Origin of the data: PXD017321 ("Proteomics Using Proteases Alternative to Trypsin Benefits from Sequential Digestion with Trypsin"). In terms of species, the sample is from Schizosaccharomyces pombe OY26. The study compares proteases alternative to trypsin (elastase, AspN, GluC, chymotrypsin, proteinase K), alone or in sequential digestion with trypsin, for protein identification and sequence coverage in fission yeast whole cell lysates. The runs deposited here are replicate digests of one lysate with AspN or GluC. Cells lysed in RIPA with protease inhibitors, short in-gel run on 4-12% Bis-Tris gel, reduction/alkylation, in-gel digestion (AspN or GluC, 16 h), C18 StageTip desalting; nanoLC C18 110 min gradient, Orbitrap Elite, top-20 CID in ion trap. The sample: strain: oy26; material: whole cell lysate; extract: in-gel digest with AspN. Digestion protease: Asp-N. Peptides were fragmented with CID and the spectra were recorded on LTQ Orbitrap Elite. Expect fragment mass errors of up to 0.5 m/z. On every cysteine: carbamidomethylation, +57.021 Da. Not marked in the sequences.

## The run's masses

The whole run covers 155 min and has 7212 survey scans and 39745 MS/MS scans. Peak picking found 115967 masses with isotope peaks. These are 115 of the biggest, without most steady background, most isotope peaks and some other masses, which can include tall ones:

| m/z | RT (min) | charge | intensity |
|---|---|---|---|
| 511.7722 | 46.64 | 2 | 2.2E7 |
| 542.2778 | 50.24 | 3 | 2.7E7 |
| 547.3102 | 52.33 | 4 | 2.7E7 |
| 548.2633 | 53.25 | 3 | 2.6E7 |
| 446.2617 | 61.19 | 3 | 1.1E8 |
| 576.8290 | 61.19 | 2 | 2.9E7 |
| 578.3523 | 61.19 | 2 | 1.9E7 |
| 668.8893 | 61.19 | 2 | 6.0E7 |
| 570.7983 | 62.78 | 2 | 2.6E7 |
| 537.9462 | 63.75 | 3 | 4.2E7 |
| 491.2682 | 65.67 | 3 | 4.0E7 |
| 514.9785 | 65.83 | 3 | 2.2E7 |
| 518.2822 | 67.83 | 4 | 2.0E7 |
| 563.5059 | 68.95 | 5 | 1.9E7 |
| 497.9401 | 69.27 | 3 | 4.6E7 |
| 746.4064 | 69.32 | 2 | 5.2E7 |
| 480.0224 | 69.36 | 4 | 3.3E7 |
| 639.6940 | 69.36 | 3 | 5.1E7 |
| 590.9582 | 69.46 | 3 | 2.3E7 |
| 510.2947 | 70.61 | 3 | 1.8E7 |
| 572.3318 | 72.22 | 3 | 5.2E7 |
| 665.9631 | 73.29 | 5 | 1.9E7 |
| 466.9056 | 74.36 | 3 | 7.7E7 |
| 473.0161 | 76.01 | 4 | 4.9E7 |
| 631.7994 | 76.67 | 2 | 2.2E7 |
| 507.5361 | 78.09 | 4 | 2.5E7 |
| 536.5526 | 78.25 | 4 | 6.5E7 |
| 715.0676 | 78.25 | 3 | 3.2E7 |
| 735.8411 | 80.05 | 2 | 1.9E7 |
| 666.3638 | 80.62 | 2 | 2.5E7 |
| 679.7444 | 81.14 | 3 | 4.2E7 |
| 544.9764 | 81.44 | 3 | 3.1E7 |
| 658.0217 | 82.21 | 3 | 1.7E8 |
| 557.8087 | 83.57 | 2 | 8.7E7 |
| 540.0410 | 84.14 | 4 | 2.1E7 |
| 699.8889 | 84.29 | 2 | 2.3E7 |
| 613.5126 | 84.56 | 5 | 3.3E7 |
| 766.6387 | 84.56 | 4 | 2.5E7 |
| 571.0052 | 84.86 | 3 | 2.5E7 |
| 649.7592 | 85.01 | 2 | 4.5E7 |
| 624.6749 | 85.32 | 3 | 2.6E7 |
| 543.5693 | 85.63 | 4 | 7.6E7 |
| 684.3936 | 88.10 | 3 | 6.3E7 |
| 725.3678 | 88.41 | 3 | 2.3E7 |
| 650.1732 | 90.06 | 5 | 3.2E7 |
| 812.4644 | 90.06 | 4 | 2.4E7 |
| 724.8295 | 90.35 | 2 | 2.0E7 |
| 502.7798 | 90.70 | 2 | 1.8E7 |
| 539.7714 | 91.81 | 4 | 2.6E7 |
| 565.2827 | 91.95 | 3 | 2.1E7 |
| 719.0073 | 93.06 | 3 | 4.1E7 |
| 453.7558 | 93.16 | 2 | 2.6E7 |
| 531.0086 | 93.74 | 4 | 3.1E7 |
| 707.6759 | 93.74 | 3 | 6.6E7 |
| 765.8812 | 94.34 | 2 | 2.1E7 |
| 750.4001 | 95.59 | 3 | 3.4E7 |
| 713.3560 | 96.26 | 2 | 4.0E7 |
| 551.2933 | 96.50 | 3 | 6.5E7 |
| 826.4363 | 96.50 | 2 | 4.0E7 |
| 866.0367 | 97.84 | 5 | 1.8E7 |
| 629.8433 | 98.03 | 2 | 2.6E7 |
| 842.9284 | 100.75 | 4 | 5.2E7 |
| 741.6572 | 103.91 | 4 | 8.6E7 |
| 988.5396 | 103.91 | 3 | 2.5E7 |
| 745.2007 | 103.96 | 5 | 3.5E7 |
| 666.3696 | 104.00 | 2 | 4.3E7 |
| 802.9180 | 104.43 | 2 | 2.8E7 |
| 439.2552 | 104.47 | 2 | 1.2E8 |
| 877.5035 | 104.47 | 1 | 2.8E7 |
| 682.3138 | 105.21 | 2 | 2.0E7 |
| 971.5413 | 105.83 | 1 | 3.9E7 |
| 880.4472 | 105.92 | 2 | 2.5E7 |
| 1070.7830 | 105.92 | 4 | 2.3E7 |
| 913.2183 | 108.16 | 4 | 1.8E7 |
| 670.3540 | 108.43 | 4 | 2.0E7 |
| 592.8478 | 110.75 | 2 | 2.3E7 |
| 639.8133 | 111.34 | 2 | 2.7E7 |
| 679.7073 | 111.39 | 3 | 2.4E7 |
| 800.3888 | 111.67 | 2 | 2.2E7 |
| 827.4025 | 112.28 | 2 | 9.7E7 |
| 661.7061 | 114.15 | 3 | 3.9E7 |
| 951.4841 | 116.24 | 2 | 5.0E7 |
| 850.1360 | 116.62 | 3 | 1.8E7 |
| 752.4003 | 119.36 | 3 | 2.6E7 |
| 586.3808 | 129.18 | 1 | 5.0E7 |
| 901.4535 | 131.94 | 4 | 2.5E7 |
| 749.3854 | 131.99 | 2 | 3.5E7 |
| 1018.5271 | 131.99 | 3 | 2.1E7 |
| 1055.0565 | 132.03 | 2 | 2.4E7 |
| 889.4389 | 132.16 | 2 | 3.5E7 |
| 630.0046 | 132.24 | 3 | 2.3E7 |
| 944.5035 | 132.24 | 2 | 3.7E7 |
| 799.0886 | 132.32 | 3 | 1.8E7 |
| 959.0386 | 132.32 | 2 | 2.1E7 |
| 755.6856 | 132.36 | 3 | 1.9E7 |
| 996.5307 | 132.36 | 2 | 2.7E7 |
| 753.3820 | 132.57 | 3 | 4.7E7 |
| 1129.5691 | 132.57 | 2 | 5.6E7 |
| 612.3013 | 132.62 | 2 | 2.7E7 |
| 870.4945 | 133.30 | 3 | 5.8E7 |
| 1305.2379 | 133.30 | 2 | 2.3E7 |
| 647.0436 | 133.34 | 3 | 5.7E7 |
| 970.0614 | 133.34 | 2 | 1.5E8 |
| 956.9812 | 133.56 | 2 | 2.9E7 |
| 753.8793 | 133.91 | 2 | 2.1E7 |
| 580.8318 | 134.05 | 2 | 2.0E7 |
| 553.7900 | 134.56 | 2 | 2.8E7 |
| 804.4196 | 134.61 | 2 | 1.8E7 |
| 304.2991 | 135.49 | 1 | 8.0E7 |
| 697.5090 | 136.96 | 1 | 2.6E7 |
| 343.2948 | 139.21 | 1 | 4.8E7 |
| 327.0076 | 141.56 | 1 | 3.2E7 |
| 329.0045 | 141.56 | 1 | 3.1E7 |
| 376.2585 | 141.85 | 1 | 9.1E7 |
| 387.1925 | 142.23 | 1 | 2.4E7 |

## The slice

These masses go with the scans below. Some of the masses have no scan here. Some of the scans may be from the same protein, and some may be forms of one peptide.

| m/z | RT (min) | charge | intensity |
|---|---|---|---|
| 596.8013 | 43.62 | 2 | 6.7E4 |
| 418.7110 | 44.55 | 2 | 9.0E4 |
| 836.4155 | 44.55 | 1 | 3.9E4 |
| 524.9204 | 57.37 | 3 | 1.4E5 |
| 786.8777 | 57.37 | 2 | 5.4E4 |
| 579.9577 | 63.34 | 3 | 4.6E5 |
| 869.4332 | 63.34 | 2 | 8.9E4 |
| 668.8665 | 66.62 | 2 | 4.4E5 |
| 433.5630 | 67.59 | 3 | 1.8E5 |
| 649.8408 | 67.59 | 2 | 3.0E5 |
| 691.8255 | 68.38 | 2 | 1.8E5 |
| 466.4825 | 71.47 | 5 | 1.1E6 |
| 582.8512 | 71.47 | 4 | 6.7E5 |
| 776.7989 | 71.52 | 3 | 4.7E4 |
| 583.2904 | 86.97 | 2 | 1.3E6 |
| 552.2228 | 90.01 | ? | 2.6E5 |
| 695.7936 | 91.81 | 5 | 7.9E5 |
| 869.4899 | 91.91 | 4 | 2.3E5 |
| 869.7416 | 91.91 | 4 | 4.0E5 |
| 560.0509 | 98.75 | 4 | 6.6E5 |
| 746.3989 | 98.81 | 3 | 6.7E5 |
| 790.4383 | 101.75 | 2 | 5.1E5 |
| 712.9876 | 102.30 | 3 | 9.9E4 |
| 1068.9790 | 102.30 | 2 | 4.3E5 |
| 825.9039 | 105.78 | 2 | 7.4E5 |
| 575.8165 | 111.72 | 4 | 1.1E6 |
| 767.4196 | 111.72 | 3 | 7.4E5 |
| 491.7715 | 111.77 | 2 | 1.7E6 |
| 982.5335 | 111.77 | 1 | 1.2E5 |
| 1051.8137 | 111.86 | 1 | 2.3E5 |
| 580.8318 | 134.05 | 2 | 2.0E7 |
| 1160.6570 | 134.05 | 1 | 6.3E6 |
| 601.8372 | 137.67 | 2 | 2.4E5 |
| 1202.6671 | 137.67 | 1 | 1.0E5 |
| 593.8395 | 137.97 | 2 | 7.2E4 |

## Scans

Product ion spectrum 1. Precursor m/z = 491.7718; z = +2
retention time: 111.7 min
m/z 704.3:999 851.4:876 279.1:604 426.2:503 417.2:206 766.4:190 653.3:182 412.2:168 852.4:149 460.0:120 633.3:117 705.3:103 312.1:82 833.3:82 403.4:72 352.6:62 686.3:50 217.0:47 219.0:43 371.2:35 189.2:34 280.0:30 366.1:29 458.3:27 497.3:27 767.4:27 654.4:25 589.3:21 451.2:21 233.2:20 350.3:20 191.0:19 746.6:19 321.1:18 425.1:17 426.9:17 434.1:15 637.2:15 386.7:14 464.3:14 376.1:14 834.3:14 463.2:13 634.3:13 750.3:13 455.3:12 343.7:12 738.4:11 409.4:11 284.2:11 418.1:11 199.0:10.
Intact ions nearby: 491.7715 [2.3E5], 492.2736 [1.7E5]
Assigned peaks:
279.1	y2
497.3	y4
653.3	y5
766.4	y6
217.0	b2
633.3	b5
704.3	b6
352.6	b6++
851.4	b7
426.2	b7++
312.1	b3-H2O
686.3	b6-H2O
833.3	b7-H2O
417.2	b7-H2O++
189.2	a2
458.3	a4
634.3	b5 isotope
654.4	y5 isotope
705.3	b6 isotope
767.4	y6 isotope
852.4	b7 isotope
Match: DTLRFAFL (confident)

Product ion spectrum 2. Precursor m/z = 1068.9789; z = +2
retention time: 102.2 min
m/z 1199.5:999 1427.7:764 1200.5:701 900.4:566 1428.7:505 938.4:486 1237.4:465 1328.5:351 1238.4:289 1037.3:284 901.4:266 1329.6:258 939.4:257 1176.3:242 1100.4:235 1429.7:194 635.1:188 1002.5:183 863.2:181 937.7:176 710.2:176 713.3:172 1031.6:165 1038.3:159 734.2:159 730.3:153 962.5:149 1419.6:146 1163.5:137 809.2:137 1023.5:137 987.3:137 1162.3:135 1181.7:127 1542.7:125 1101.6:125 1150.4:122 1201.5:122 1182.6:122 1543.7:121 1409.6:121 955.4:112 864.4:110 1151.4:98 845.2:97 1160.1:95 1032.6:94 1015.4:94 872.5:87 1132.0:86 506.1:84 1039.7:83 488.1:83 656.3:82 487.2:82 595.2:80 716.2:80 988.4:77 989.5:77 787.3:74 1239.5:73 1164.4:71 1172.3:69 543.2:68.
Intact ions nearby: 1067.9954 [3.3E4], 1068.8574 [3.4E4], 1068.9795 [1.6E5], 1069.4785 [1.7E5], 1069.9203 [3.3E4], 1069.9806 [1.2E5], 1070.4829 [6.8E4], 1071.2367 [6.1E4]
Assigned peaks:
595.2	y5
710.2	y6
809.2	y7
938.4	y8
1037.3	y9
1150.4	y10
1237.4	y11
487.2	b4
730.3	b6
787.3	b7
900.4	b8
987.3	b9
1100.4	b10
1199.5	b11
1328.5	b12
1427.7	b13
1542.7	b14
1409.6	b13-H2O
901.4	b8 isotope
939.4	y8 isotope
988.4	b9 isotope
1038.3	y9 isotope
1101.6	b10 isotope
1151.4	y10 isotope
1200.5	b11 isotope
1238.4	y11 isotope
1329.6	b12 isotope
1428.7	b13 isotope
1543.7	b14 isotope
Match: DELEKDGISLVEVDCTEEG (confident)

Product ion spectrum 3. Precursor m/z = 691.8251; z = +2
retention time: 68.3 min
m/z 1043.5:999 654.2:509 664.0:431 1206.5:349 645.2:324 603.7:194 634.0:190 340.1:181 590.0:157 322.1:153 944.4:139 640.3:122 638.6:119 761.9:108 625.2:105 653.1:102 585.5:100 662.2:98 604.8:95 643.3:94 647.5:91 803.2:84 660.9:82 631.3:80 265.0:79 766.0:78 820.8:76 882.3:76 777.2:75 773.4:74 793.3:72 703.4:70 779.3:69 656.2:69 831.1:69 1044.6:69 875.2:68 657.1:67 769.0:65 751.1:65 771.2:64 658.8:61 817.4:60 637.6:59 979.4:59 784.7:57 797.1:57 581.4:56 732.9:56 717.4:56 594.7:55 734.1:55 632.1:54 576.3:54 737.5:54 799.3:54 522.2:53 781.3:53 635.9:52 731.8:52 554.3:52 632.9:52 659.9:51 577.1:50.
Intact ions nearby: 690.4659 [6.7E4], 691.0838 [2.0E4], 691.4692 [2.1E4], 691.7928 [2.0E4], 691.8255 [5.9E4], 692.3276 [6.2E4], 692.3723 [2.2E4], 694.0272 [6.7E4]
Assigned peaks:
340.1	y3
703.4	b7
944.4	b9
1043.5	b10
1206.5	b11
603.7	b11++
654.2	b12++
322.1	y3-H2O
662.2	y6-H2O
979.4	y9-H2O
590.0	y11-H2O++
803.2	a8
1044.6	b10 isotope
Match: DAAQDSDKLVYTG (confident)

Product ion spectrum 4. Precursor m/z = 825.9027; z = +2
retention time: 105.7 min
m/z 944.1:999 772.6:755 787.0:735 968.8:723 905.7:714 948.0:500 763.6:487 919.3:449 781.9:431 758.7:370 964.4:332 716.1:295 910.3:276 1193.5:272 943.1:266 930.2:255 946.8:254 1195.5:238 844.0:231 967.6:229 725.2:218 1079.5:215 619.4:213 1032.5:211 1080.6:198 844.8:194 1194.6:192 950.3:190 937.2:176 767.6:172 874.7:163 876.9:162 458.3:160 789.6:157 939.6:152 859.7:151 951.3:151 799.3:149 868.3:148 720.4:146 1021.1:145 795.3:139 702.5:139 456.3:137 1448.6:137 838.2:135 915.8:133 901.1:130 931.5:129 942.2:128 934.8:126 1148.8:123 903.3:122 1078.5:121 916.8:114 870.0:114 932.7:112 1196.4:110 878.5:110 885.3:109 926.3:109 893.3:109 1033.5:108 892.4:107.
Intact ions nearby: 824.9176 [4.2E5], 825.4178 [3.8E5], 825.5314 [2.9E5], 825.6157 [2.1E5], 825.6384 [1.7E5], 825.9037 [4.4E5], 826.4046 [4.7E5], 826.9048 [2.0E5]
Assigned peaks:
458.3	y5
931.5	y9
1032.5	y10
1195.5	y11
456.3	b4
619.4	b5
720.4	b6
892.4	b8
1078.5	b9
1193.5	b10
1448.6	b13
702.5	b6-H2O
1033.5	y10 isotope
1194.6	b10 isotope
1196.4	y11 isotope
Match: DKLVYTGDWDPASIA (confident)

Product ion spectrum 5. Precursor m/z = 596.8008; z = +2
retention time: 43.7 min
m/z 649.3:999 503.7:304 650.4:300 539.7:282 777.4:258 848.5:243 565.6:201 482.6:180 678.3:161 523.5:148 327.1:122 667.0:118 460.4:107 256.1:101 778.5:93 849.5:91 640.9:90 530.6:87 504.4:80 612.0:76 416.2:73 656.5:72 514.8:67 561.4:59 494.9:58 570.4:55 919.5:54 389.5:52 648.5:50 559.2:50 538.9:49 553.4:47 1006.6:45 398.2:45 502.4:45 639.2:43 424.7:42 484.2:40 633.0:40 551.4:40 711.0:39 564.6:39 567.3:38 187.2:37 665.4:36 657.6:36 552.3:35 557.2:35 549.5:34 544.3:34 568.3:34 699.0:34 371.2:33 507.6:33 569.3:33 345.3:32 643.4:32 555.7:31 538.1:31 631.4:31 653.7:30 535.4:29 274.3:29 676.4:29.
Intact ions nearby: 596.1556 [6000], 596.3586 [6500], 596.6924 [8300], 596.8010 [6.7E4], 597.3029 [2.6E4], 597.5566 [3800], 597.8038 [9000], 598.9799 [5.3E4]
Assigned peaks:
649.3	y5
777.4	y6
848.5	y7
424.7	y7++
919.5	y8
460.4	y8++
1006.6	y9
503.7	y9++
539.7	y10++
187.2	b2
345.3	b4
416.2	b5
544.3	b6
631.4	y5-H2O
256.1	b3-H2O
327.1	b4-H2O
398.2	b5-H2O
650.4	y5 isotope
778.5	y6 isotope
849.5	y7 isotope
Match: DASAAKPRTEF (confident)

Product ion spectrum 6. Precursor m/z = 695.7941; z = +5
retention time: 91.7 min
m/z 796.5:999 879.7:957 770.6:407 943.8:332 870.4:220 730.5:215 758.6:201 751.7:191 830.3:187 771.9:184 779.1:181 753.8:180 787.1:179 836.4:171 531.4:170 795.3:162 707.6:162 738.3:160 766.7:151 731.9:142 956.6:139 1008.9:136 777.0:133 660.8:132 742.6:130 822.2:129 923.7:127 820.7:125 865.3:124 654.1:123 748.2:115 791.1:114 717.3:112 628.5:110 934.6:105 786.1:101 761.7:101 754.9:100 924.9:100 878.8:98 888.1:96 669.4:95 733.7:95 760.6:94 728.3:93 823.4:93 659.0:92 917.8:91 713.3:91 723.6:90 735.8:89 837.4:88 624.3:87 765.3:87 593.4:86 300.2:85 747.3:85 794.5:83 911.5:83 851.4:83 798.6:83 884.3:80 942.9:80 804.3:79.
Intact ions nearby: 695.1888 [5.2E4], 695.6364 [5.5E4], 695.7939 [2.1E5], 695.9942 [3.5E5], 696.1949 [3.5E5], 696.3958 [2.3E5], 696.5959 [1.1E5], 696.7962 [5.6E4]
Assigned peaks:
593.4	y5
707.6	y6
836.4	y7
300.2	b3
730.5	b12++
779.1	b13++
942.9	b16++
804.3	b7-NH3
837.4	y7 isotope
Match: DALVKYMRKQLLPTVKPISKDTLENFVEKA (probable)

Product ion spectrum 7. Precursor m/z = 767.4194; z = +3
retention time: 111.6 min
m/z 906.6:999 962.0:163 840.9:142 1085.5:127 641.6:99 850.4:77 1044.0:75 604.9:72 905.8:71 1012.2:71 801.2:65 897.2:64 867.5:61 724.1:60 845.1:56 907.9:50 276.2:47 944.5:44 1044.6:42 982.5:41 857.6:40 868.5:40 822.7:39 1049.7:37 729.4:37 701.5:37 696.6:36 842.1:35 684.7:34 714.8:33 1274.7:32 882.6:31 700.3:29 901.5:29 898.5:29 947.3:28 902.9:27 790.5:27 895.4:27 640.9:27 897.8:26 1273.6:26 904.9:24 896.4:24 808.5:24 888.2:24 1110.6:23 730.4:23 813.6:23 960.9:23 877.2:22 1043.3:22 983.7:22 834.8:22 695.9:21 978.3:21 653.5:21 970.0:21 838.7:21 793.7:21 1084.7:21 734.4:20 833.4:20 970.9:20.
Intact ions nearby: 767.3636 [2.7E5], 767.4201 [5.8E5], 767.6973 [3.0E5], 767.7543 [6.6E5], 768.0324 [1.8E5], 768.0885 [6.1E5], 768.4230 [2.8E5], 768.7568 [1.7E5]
Assigned peaks:
653.5	y5
867.5	y7
982.5	y8
1110.6	y9
1273.6	y10
701.5	y11++
857.6	y14++
700.3	b6
1085.5	b18++
962.0	y16-NH3++
868.5	y7 isotope
983.7	y8 isotope
Match: DVFQPLAKKYQDTLRFAFL (confident)

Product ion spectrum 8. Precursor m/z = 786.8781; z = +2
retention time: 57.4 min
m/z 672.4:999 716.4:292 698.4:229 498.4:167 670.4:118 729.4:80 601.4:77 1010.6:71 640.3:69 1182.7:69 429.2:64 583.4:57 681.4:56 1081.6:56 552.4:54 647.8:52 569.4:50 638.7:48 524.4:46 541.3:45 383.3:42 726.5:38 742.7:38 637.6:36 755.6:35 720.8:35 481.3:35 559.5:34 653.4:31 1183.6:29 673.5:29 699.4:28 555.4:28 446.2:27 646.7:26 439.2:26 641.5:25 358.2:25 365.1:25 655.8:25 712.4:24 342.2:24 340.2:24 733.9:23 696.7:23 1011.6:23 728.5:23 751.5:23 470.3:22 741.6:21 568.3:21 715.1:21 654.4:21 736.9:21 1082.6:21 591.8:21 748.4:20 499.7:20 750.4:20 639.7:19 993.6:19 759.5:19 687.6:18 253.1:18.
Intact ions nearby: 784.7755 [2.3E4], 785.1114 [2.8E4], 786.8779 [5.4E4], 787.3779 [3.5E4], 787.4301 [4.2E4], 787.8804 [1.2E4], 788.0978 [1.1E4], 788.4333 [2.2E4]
Assigned peaks:
365.1	y3
640.3	y5
1010.6	y8
1081.6	y9
1182.7	y10
729.4	y12++
750.4	y6-H2O
751.5	y6-NH3
993.6	y8-NH3
641.5	y5 isotope
1011.6	y8 isotope
1082.6	y9 isotope
1183.6	y10 isotope
Match: DFQTANQKFQSMK (probable)

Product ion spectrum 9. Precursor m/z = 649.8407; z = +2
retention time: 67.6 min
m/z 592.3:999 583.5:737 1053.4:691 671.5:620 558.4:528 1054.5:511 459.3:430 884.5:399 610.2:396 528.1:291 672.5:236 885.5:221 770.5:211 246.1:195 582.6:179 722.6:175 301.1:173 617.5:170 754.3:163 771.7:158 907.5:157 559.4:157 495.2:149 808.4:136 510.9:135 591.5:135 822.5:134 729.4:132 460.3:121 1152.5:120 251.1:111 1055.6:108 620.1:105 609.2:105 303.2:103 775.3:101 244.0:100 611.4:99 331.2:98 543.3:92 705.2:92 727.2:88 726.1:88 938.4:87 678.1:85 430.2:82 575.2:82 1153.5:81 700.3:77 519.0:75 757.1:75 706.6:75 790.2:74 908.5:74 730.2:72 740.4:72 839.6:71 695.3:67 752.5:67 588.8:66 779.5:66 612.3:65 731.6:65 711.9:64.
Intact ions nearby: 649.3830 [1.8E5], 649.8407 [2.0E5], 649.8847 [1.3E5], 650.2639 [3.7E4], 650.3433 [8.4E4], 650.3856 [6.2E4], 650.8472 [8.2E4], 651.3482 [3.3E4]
Assigned peaks:
246.1	y2
331.2	y6++
808.4	y7
907.5	y8
510.9	y9++
592.3	y10++
938.4	b8
1053.4	b9
1152.5	b10
430.2	y4-H2O
790.2	y7-H2O
583.5	y10-H2O++
251.1	a2
908.5	y8 isotope
1054.5	b9 isotope
1153.5	b10 isotope
Match: DYIVFRGSDVK (confident)

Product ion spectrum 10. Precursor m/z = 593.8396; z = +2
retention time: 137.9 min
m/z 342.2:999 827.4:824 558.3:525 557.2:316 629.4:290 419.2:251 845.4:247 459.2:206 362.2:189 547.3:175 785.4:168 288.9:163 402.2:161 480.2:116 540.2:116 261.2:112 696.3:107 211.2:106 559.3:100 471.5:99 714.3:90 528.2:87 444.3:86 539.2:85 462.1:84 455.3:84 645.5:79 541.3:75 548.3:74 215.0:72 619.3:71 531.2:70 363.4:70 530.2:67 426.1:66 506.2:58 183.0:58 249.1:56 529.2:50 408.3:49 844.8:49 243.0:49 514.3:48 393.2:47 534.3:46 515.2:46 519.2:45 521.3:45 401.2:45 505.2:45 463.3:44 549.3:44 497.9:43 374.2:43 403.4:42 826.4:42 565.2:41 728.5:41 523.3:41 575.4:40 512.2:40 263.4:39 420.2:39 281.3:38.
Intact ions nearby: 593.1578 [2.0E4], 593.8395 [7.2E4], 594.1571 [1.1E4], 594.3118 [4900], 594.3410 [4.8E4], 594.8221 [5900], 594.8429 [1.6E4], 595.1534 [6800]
Assigned peaks:
342.2	y3
455.3	y4
629.4	y6
728.5	y7
785.4	y8
402.2	b3
459.2	b4
558.3	b5
845.4	b8
540.2	b5-H2O
714.3	b7-H2O
827.4	b8-H2O
261.2	a2
374.2	a3
559.3	b5 isotope
Match: [+26.0157]-DFIGVSSIPLL (probable)

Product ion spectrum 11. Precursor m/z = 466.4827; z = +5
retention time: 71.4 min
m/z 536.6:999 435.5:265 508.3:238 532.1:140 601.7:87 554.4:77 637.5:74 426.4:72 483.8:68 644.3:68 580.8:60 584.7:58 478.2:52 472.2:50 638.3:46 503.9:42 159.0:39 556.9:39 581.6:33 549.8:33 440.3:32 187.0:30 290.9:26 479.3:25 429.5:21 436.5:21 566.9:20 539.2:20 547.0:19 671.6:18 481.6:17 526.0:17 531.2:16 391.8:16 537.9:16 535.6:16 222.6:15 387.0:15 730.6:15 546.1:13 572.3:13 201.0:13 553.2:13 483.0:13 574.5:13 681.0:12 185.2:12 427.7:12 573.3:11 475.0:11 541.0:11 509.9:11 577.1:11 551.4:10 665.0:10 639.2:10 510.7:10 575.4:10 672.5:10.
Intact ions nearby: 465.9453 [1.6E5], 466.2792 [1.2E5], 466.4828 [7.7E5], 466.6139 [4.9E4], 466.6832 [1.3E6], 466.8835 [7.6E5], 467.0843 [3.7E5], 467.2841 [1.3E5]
Assigned peaks:
435.5	y8++
601.7	y15+++
187.0	b2
554.4	y5-H2O
159.0	a2
Match: DALVKYMRKQLLPTVKPISK (confident)

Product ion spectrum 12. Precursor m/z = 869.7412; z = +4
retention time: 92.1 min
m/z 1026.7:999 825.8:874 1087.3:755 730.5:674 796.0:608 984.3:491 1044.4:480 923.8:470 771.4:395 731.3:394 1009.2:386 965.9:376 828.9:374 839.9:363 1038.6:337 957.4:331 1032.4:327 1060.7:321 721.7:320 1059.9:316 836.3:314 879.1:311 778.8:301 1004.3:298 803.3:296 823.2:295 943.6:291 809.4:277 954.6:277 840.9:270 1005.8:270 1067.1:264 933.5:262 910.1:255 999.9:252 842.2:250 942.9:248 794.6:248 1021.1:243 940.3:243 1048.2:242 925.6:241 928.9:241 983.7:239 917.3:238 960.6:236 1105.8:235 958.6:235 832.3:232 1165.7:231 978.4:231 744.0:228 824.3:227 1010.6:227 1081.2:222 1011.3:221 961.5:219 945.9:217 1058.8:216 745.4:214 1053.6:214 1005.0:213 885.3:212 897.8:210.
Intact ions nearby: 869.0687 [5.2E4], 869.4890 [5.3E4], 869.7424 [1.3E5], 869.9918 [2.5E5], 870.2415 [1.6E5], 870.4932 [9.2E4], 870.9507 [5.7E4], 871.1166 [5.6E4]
Assigned peaks:
836.3	y7
1165.7	y10
730.5	b12++
879.1	b15++
1048.2	b18++
Match: DALVKYMRKQLLPTVKPISKDTLENFVEKA as its M+1 isotope (confident)

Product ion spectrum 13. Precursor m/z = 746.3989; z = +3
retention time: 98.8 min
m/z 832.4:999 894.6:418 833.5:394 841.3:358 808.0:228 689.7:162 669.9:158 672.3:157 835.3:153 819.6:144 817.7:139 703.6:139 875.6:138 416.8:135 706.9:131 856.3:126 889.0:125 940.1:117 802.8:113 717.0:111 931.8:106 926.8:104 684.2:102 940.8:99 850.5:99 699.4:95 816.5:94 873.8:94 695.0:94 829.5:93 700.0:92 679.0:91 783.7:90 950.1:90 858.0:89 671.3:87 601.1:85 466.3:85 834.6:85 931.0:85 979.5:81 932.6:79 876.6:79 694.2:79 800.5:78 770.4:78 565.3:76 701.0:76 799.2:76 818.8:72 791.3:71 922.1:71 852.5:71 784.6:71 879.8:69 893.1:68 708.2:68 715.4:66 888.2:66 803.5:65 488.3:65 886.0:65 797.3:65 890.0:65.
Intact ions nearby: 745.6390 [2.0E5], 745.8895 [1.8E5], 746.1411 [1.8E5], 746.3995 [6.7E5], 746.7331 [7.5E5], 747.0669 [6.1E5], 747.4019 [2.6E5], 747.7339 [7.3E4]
Assigned peaks:
466.3	y4
565.3	y5
832.4	y8
979.5	y9
783.7	y15++
875.6	y17++
940.1	y18++
488.3	b4
601.1	b5
672.3	b6
800.5	b7
703.6	b13++
922.1	b18++
833.5	y8 isotope
Match: DDKELAKSLGSNFPGIVAFTK (confident)

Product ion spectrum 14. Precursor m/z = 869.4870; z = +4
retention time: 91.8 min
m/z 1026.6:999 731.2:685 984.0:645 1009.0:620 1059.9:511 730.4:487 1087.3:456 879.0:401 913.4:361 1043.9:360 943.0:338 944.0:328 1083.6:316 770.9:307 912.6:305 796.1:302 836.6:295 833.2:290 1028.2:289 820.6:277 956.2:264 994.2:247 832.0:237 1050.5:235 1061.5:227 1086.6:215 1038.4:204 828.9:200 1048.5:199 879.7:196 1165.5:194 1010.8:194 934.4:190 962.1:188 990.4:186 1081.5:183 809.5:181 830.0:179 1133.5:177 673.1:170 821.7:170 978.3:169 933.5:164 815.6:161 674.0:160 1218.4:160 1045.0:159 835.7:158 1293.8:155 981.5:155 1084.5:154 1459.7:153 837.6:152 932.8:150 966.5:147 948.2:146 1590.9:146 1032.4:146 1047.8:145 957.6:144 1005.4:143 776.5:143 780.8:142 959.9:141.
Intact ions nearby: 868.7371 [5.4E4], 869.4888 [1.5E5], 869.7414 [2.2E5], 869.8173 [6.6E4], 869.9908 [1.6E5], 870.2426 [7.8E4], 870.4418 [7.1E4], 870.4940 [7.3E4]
Same neutral mass as scan 6, at another charge and at about the same time. Recurring here: that scan's b12++, b16++ and y7.
Assigned peaks:
836.6	y7
1050.5	y9
1165.5	y10
1293.8	y11
1590.9	y14
796.1	y14++
1009.0	y18++
673.1	y18+++
984.0	y25+++
1026.6	y26+++
1459.7	b12
730.4	b12++
879.0	b15++
943.0	b16++
1048.5	b18++
770.9	b20+++
1010.8	b26+++
1043.9	b27+++
837.6	y7 isotope
Match: DALVKYMRKQLLPTVKPISKDTLENFVEKA (confident)

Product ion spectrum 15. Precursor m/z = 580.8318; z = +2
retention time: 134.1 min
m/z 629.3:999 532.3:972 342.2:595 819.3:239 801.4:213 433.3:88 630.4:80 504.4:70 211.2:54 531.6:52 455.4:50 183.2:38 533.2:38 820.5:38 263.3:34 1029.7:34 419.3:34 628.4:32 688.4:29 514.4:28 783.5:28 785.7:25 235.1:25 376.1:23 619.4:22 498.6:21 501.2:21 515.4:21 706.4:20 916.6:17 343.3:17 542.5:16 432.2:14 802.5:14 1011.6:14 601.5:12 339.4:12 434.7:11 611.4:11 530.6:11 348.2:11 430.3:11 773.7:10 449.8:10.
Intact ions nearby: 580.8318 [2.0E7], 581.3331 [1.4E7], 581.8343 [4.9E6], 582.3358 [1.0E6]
Against scan 10, the neutral mass is about 26.02 Da lighter. The peaks in common include scan 10's y3, y4, y6 and y8. Moved by the same mass: that scan's b3 to 376.1, b4 to 433.3, b5 to 532.3, b8 to 819.3.
Assigned peaks:
342.2	y3
455.4	y4
629.3	y6
785.7	y8
263.3	b2
376.1	b3
433.3	b4
532.3	b5
619.4	b6
706.4	b7
819.3	b8
916.6	b9
1029.7	b10
514.4	b5-H2O
688.4	b7-H2O
801.4	b8-H2O
235.1	a2
504.4	a5
533.2	b5 isotope
630.4	y6 isotope
802.5	b8-H2O isotope
820.5	b8 isotope
Match: DFIGVSSIPLL (confident)

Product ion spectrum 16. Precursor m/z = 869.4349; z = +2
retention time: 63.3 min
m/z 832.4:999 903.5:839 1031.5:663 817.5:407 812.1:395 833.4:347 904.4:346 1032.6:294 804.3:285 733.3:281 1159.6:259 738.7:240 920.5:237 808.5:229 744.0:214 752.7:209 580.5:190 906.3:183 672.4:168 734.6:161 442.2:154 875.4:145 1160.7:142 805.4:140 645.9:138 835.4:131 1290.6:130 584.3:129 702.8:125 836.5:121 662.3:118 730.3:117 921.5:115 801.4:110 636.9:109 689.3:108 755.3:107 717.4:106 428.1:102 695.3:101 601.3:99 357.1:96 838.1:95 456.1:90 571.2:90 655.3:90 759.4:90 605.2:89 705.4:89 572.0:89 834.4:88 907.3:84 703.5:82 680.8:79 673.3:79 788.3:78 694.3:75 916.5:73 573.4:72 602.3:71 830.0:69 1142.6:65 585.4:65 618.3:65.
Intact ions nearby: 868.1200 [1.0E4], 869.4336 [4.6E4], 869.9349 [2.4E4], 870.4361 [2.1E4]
Assigned peaks:
835.4	y7
906.3	y8
812.1	y15++
442.2	b4
605.2	b5
662.3	b6
733.3	b7
832.4	b8
903.5	b9
1031.5	b10
1159.6	b11
1290.6	b12
645.9	b12++
689.3	y6-H2O
1142.6	b11-NH3
705.4	a7
875.4	a9
833.4	b8 isotope
904.4	b9 isotope
907.3	y8 isotope
1032.6	b10 isotope
1160.7	b11 isotope
Match: DAVRYGAVAKQMNVES (confident)

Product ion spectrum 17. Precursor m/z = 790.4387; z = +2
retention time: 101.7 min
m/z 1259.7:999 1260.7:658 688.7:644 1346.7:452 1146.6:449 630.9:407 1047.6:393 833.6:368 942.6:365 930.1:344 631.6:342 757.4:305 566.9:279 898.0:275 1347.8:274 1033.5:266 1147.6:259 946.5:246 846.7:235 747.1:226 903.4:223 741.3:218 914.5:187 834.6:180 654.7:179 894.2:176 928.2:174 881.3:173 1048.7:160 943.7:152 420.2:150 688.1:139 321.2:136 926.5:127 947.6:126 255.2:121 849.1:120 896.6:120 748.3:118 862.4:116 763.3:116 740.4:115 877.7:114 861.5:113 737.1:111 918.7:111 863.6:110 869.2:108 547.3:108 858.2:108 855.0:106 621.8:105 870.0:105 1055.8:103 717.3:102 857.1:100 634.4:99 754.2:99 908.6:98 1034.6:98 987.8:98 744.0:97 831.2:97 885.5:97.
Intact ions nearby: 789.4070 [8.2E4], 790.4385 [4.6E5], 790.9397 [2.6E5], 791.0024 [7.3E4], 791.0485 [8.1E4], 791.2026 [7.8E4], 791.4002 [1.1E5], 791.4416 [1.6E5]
Assigned peaks:
321.2	y3
547.3	y5
634.4	y6
903.4	y8
1047.6	y10
654.7	y12++
420.2	b3
833.6	b7
946.5	b8
1033.5	b9
1146.6	b10
1259.7	b11
1346.7	b12
885.5	y8-H2O
834.6	b7 isotope
947.6	b8 isotope
1034.6	b9 isotope
1048.7	y10 isotope
1147.6	b10 isotope
1260.7	b11 isotope
1347.8	b12 isotope
Match: [+42.0106]-TEFIGSRISLISKS (confident)

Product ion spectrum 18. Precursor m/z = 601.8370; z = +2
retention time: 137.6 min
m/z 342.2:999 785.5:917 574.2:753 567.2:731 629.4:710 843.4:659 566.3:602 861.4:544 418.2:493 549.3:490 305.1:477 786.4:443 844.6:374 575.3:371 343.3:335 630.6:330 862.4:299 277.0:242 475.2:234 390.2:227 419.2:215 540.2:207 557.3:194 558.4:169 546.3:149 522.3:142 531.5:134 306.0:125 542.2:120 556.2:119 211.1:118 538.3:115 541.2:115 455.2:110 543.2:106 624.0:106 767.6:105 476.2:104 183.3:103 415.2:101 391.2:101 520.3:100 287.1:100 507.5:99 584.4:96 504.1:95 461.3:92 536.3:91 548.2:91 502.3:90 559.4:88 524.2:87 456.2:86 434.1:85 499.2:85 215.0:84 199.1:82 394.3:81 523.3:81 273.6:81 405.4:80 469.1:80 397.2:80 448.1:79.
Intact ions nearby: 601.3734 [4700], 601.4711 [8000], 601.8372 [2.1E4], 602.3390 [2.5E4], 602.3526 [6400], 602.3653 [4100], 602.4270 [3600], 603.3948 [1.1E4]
Compared with scan 15, the neutral mass is about 42.01 Da heavier. The peaks in common include that scan's y3, y4, y6 and y8. Shifted by that mass: scan 15's b2 to 305.1, b3 to 418.2, b4 to 475.2, b5 to 574.2, b8 to 861.4.
Assigned peaks:
342.2	y3
455.2	y4
542.2	y5
629.4	y6
785.5	y8
305.1	b2
418.2	b3
475.2	b4
574.2	b5
861.4	b8
287.1	b2-H2O
556.2	b5-H2O
843.4	b8-H2O
277.0	a2
390.2	a3
575.3	b5 isotope
786.4	y8 isotope
862.4	b8 isotope
Match: [+42.0106]-DFIGVSSIPLL (probable)

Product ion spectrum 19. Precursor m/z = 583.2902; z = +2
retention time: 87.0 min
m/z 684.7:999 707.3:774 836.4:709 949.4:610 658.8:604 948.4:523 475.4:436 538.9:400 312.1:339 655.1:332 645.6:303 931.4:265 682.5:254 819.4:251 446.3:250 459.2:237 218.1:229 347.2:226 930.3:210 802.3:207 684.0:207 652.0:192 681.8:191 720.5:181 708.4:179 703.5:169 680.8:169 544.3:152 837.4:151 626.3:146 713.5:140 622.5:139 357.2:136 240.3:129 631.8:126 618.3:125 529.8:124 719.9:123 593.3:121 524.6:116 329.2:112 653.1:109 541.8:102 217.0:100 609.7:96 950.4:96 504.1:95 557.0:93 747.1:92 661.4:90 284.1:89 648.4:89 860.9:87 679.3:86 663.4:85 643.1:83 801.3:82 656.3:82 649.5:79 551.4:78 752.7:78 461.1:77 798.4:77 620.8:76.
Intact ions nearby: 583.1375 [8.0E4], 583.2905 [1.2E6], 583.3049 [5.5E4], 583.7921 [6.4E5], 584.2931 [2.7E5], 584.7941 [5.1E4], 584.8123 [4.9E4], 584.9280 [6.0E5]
Against scan 6, the neutral mass is about 2309.37 Da lighter. The peaks in common include scan 6's y5, y6 and y7.
Assigned peaks:
218.1	y2
347.2	y3
446.3	y4
593.3	y5
707.3	y6
836.4	y7
949.4	y8
475.4	y8++
217.0	b2
459.2	b4
819.4	b7
948.4	b8
538.9	b9++
329.2	y3-H2O
312.1	b3-H2O
801.3	b7-H2O
930.3	b8-H2O
931.4	b8-NH3
708.4	y6 isotope
837.4	y7 isotope
950.4	y8 isotope
Match: DTLENFVEKA (confident)

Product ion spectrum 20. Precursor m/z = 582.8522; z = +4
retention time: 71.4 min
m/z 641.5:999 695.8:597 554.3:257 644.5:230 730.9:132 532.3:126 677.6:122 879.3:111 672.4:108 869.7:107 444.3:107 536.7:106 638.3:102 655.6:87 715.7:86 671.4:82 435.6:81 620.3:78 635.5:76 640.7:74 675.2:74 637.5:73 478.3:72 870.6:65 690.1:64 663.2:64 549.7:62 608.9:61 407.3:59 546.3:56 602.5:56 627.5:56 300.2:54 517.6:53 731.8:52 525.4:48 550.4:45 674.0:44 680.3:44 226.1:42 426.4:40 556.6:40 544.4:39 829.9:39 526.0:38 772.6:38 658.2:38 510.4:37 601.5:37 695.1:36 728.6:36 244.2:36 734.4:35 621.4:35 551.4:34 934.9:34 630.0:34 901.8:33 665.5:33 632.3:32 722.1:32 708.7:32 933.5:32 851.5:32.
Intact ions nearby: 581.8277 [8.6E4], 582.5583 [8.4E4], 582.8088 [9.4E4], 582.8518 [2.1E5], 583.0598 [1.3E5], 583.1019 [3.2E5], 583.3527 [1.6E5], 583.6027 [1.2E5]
Compared with scan 14, the neutral mass is about 1146.54 Da lighter. Shared peaks include that scan's b12++ and b15++. Moved by the same mass, divided by the ion's charge: that scan's y14 to 444.3 (y4 here), y18++ to 435.6 (y8++ here).
Assigned peaks:
444.3	y4
671.4	y6
772.6	y7
869.7	y8
435.6	y8++
300.2	b3
730.9	b12++
879.3	b15++
554.3	y5-H2O
851.5	y8-H2O
672.4	b6-H2O
870.6	y8 isotope
Match: DALVKYMRKQLLPTVKPISK (confident)

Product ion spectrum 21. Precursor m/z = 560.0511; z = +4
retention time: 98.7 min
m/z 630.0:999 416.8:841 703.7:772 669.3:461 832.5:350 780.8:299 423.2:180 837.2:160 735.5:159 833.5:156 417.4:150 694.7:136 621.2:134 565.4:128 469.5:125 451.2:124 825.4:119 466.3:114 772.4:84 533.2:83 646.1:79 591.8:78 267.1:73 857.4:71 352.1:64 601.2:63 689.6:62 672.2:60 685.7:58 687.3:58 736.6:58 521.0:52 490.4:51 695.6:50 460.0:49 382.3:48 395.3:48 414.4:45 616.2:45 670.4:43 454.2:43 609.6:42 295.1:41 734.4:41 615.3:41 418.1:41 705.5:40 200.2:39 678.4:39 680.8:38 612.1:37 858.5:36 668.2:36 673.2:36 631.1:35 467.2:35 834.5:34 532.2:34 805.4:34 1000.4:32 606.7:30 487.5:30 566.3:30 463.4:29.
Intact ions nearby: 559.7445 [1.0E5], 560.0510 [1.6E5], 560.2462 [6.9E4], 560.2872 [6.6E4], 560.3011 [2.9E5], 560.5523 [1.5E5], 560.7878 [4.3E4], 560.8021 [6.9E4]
The same neutral mass as scan 13, at another charge and at about the same time. The peaks in common include that scan's b5, b6, b13++, y4, y5 and y8.
Assigned peaks:
395.3	y3
466.3	y4
565.4	y5
678.4	y6
735.5	y7
832.5	y8
416.8	y8++
601.2	b5
672.2	b6
1000.4	b9
630.0	b12++
703.7	b13++
469.5	b13+++
780.8	b15++
837.2	b16++
772.4	a7
467.2	y4 isotope
566.3	y5 isotope
736.6	y7 isotope
833.5	y8 isotope
Match: DDKELAKSLGSNFPGIVAFTK (confident)

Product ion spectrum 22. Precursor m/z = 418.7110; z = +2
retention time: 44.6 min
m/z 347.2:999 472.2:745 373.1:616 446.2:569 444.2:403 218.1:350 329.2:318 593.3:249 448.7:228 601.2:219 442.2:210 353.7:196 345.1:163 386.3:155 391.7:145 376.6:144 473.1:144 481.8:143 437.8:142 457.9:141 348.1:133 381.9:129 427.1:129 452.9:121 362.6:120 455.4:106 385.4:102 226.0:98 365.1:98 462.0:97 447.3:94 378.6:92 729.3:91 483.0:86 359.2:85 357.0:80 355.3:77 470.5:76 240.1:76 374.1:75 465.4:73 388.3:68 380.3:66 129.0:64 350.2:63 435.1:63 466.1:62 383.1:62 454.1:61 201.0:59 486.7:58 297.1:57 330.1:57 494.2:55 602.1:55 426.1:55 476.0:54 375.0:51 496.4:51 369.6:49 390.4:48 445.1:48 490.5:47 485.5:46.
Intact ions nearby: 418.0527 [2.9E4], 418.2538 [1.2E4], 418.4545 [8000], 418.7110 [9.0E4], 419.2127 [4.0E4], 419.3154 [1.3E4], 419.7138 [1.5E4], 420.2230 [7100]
Relative to scan 19, this peptide measures about 329.16 Da lighter. The peaks in common include scan 19's y2, y3, y4 and y5.
Assigned peaks:
218.1	y2
347.2	y3
446.2	y4
593.3	y5
297.1	y5++
201.0	y2-NH3
329.2	y3-H2O
226.0	b2-H2O
373.1	b3-H2O
472.2	b4-H2O
601.2	b5-H2O
729.3	b6-H2O
447.3	y4 isotope
Match: ENFVEKA (confident)

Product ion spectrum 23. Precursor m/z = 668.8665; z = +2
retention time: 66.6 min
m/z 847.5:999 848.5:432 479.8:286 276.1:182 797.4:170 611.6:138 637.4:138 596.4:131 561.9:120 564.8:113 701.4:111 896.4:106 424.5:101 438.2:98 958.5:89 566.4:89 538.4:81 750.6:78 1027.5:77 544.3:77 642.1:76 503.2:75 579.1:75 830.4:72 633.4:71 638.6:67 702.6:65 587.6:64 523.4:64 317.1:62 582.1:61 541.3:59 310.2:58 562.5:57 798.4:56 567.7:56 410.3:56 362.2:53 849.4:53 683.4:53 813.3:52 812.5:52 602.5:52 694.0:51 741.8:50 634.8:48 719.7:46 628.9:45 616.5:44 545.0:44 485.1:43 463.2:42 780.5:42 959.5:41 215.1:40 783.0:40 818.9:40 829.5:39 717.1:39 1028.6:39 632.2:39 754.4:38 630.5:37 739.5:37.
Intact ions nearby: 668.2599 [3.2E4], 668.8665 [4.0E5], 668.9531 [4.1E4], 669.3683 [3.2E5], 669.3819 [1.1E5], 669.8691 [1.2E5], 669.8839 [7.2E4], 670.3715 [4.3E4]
Assigned peaks:
310.2	y2
438.2	y3
566.4	y4
637.4	y5
847.5	y7
424.5	y7++
561.9	y9++
611.6	y10++
215.1	b2
362.2	b3
1027.5	b9
830.4	y7-NH3
958.5	y8-NH3
683.4	b6-NH3
754.4	b7-NH3
638.6	y5 isotope
848.5	y7 isotope
959.5	y8-NH3 isotope
1028.6	b9 isotope
Match: DVFQPLAKKYQ (confident)

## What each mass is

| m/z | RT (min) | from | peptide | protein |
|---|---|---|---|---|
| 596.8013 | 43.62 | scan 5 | DASAAKPRTEF | sum2 |
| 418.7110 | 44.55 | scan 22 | ENFVEKA | SPAC1F5.02 |
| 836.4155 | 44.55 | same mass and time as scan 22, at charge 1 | ENFVEKA | SPAC1F5.02 |
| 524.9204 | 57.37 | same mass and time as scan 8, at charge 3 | DFQTANQKFQSMK | sum2 |
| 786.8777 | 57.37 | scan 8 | DFQTANQKFQSMK | sum2 |
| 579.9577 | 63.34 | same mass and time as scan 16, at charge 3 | DAVRYGAVAKQMNVES | SPAC1F5.02 |
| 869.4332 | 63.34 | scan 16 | DAVRYGAVAKQMNVES | SPAC1F5.02 |
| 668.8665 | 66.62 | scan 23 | DVFQPLAKKYQ | SPAC1F5.02 |
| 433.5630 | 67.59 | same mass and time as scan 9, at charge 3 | DYIVFRGSDVK | sum2 |
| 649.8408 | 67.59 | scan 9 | DYIVFRGSDVK | sum2 |
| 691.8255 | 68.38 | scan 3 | DAAQDSDKLVYTG | SPAC1F5.02 |
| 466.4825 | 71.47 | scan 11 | DALVKYMRKQLLPTVKPISK | SPAC1F5.02 |
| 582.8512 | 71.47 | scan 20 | DALVKYMRKQLLPTVKPISK | SPAC1F5.02 |
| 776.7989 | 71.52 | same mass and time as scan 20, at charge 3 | DALVKYMRKQLLPTVKPISK | SPAC1F5.02 |
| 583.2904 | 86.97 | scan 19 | DTLENFVEKA | SPAC1F5.02 |
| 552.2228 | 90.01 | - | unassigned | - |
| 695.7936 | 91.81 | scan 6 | DALVKYMRKQLLPTVKPISKDTLENFVEKA | SPAC1F5.02 |
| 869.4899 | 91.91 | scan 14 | DALVKYMRKQLLPTVKPISKDTLENFVEKA | SPAC1F5.02 |
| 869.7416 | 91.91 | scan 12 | DALVKYMRKQLLPTVKPISKDTLENFVEKA as its M+1 isotope | SPAC1F5.02 |
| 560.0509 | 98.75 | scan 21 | DDKELAKSLGSNFPGIVAFTK | SPAC1F5.02 |
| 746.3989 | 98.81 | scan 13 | DDKELAKSLGSNFPGIVAFTK | SPAC1F5.02 |
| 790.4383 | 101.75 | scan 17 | [+42.0106]-TEFIGSRISLISKS | sum2 |
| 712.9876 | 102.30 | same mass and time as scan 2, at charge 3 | DELEKDGISLVEVDCTEEG | SPAC1F5.02 |
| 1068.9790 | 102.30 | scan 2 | DELEKDGISLVEVDCTEEG | SPAC1F5.02 |
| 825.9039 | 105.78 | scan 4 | DKLVYTGDWDPASIA | SPAC1F5.02 |
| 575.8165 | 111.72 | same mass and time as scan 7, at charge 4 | DVFQPLAKKYQDTLRFAFL | SPAC1F5.02 |
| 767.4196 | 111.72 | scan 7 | DVFQPLAKKYQDTLRFAFL | SPAC1F5.02 |
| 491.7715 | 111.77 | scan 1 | DTLRFAFL | SPAC1F5.02 |
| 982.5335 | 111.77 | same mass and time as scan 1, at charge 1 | DTLRFAFL | SPAC1F5.02 |
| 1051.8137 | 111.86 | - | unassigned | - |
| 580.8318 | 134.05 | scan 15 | DFIGVSSIPLL | SPAC1F5.02 |
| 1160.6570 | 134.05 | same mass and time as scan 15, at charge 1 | DFIGVSSIPLL | SPAC1F5.02 |
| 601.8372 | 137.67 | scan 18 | [+42.0106]-DFIGVSSIPLL | SPAC1F5.02 |
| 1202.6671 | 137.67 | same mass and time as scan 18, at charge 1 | [+42.0106]-DFIGVSSIPLL | SPAC1F5.02 |
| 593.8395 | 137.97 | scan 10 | [+26.0157]-DFIGVSSIPLL | SPAC1F5.02 |

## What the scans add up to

- Scans 1, 2, 3, 4, 6, 7, 10, 11, 12, 13, 14, 15, 16, 18, 19, 20, 21, 22 and 23: 13 peptides of Putative protein disulfide-isomerase C1F5.02 (SPAC1F5.02, Q10057). These scans cover residues 66-84, 117-146, 181-233 and 267-301 of its 492 residues.
- Scans 5, 8, 9 and 17: 4 peptides of Protein sum2 (sum2, Q9HGL3). These scans cover residues 2-15, 62-72 and 298-321 of its 426 residues.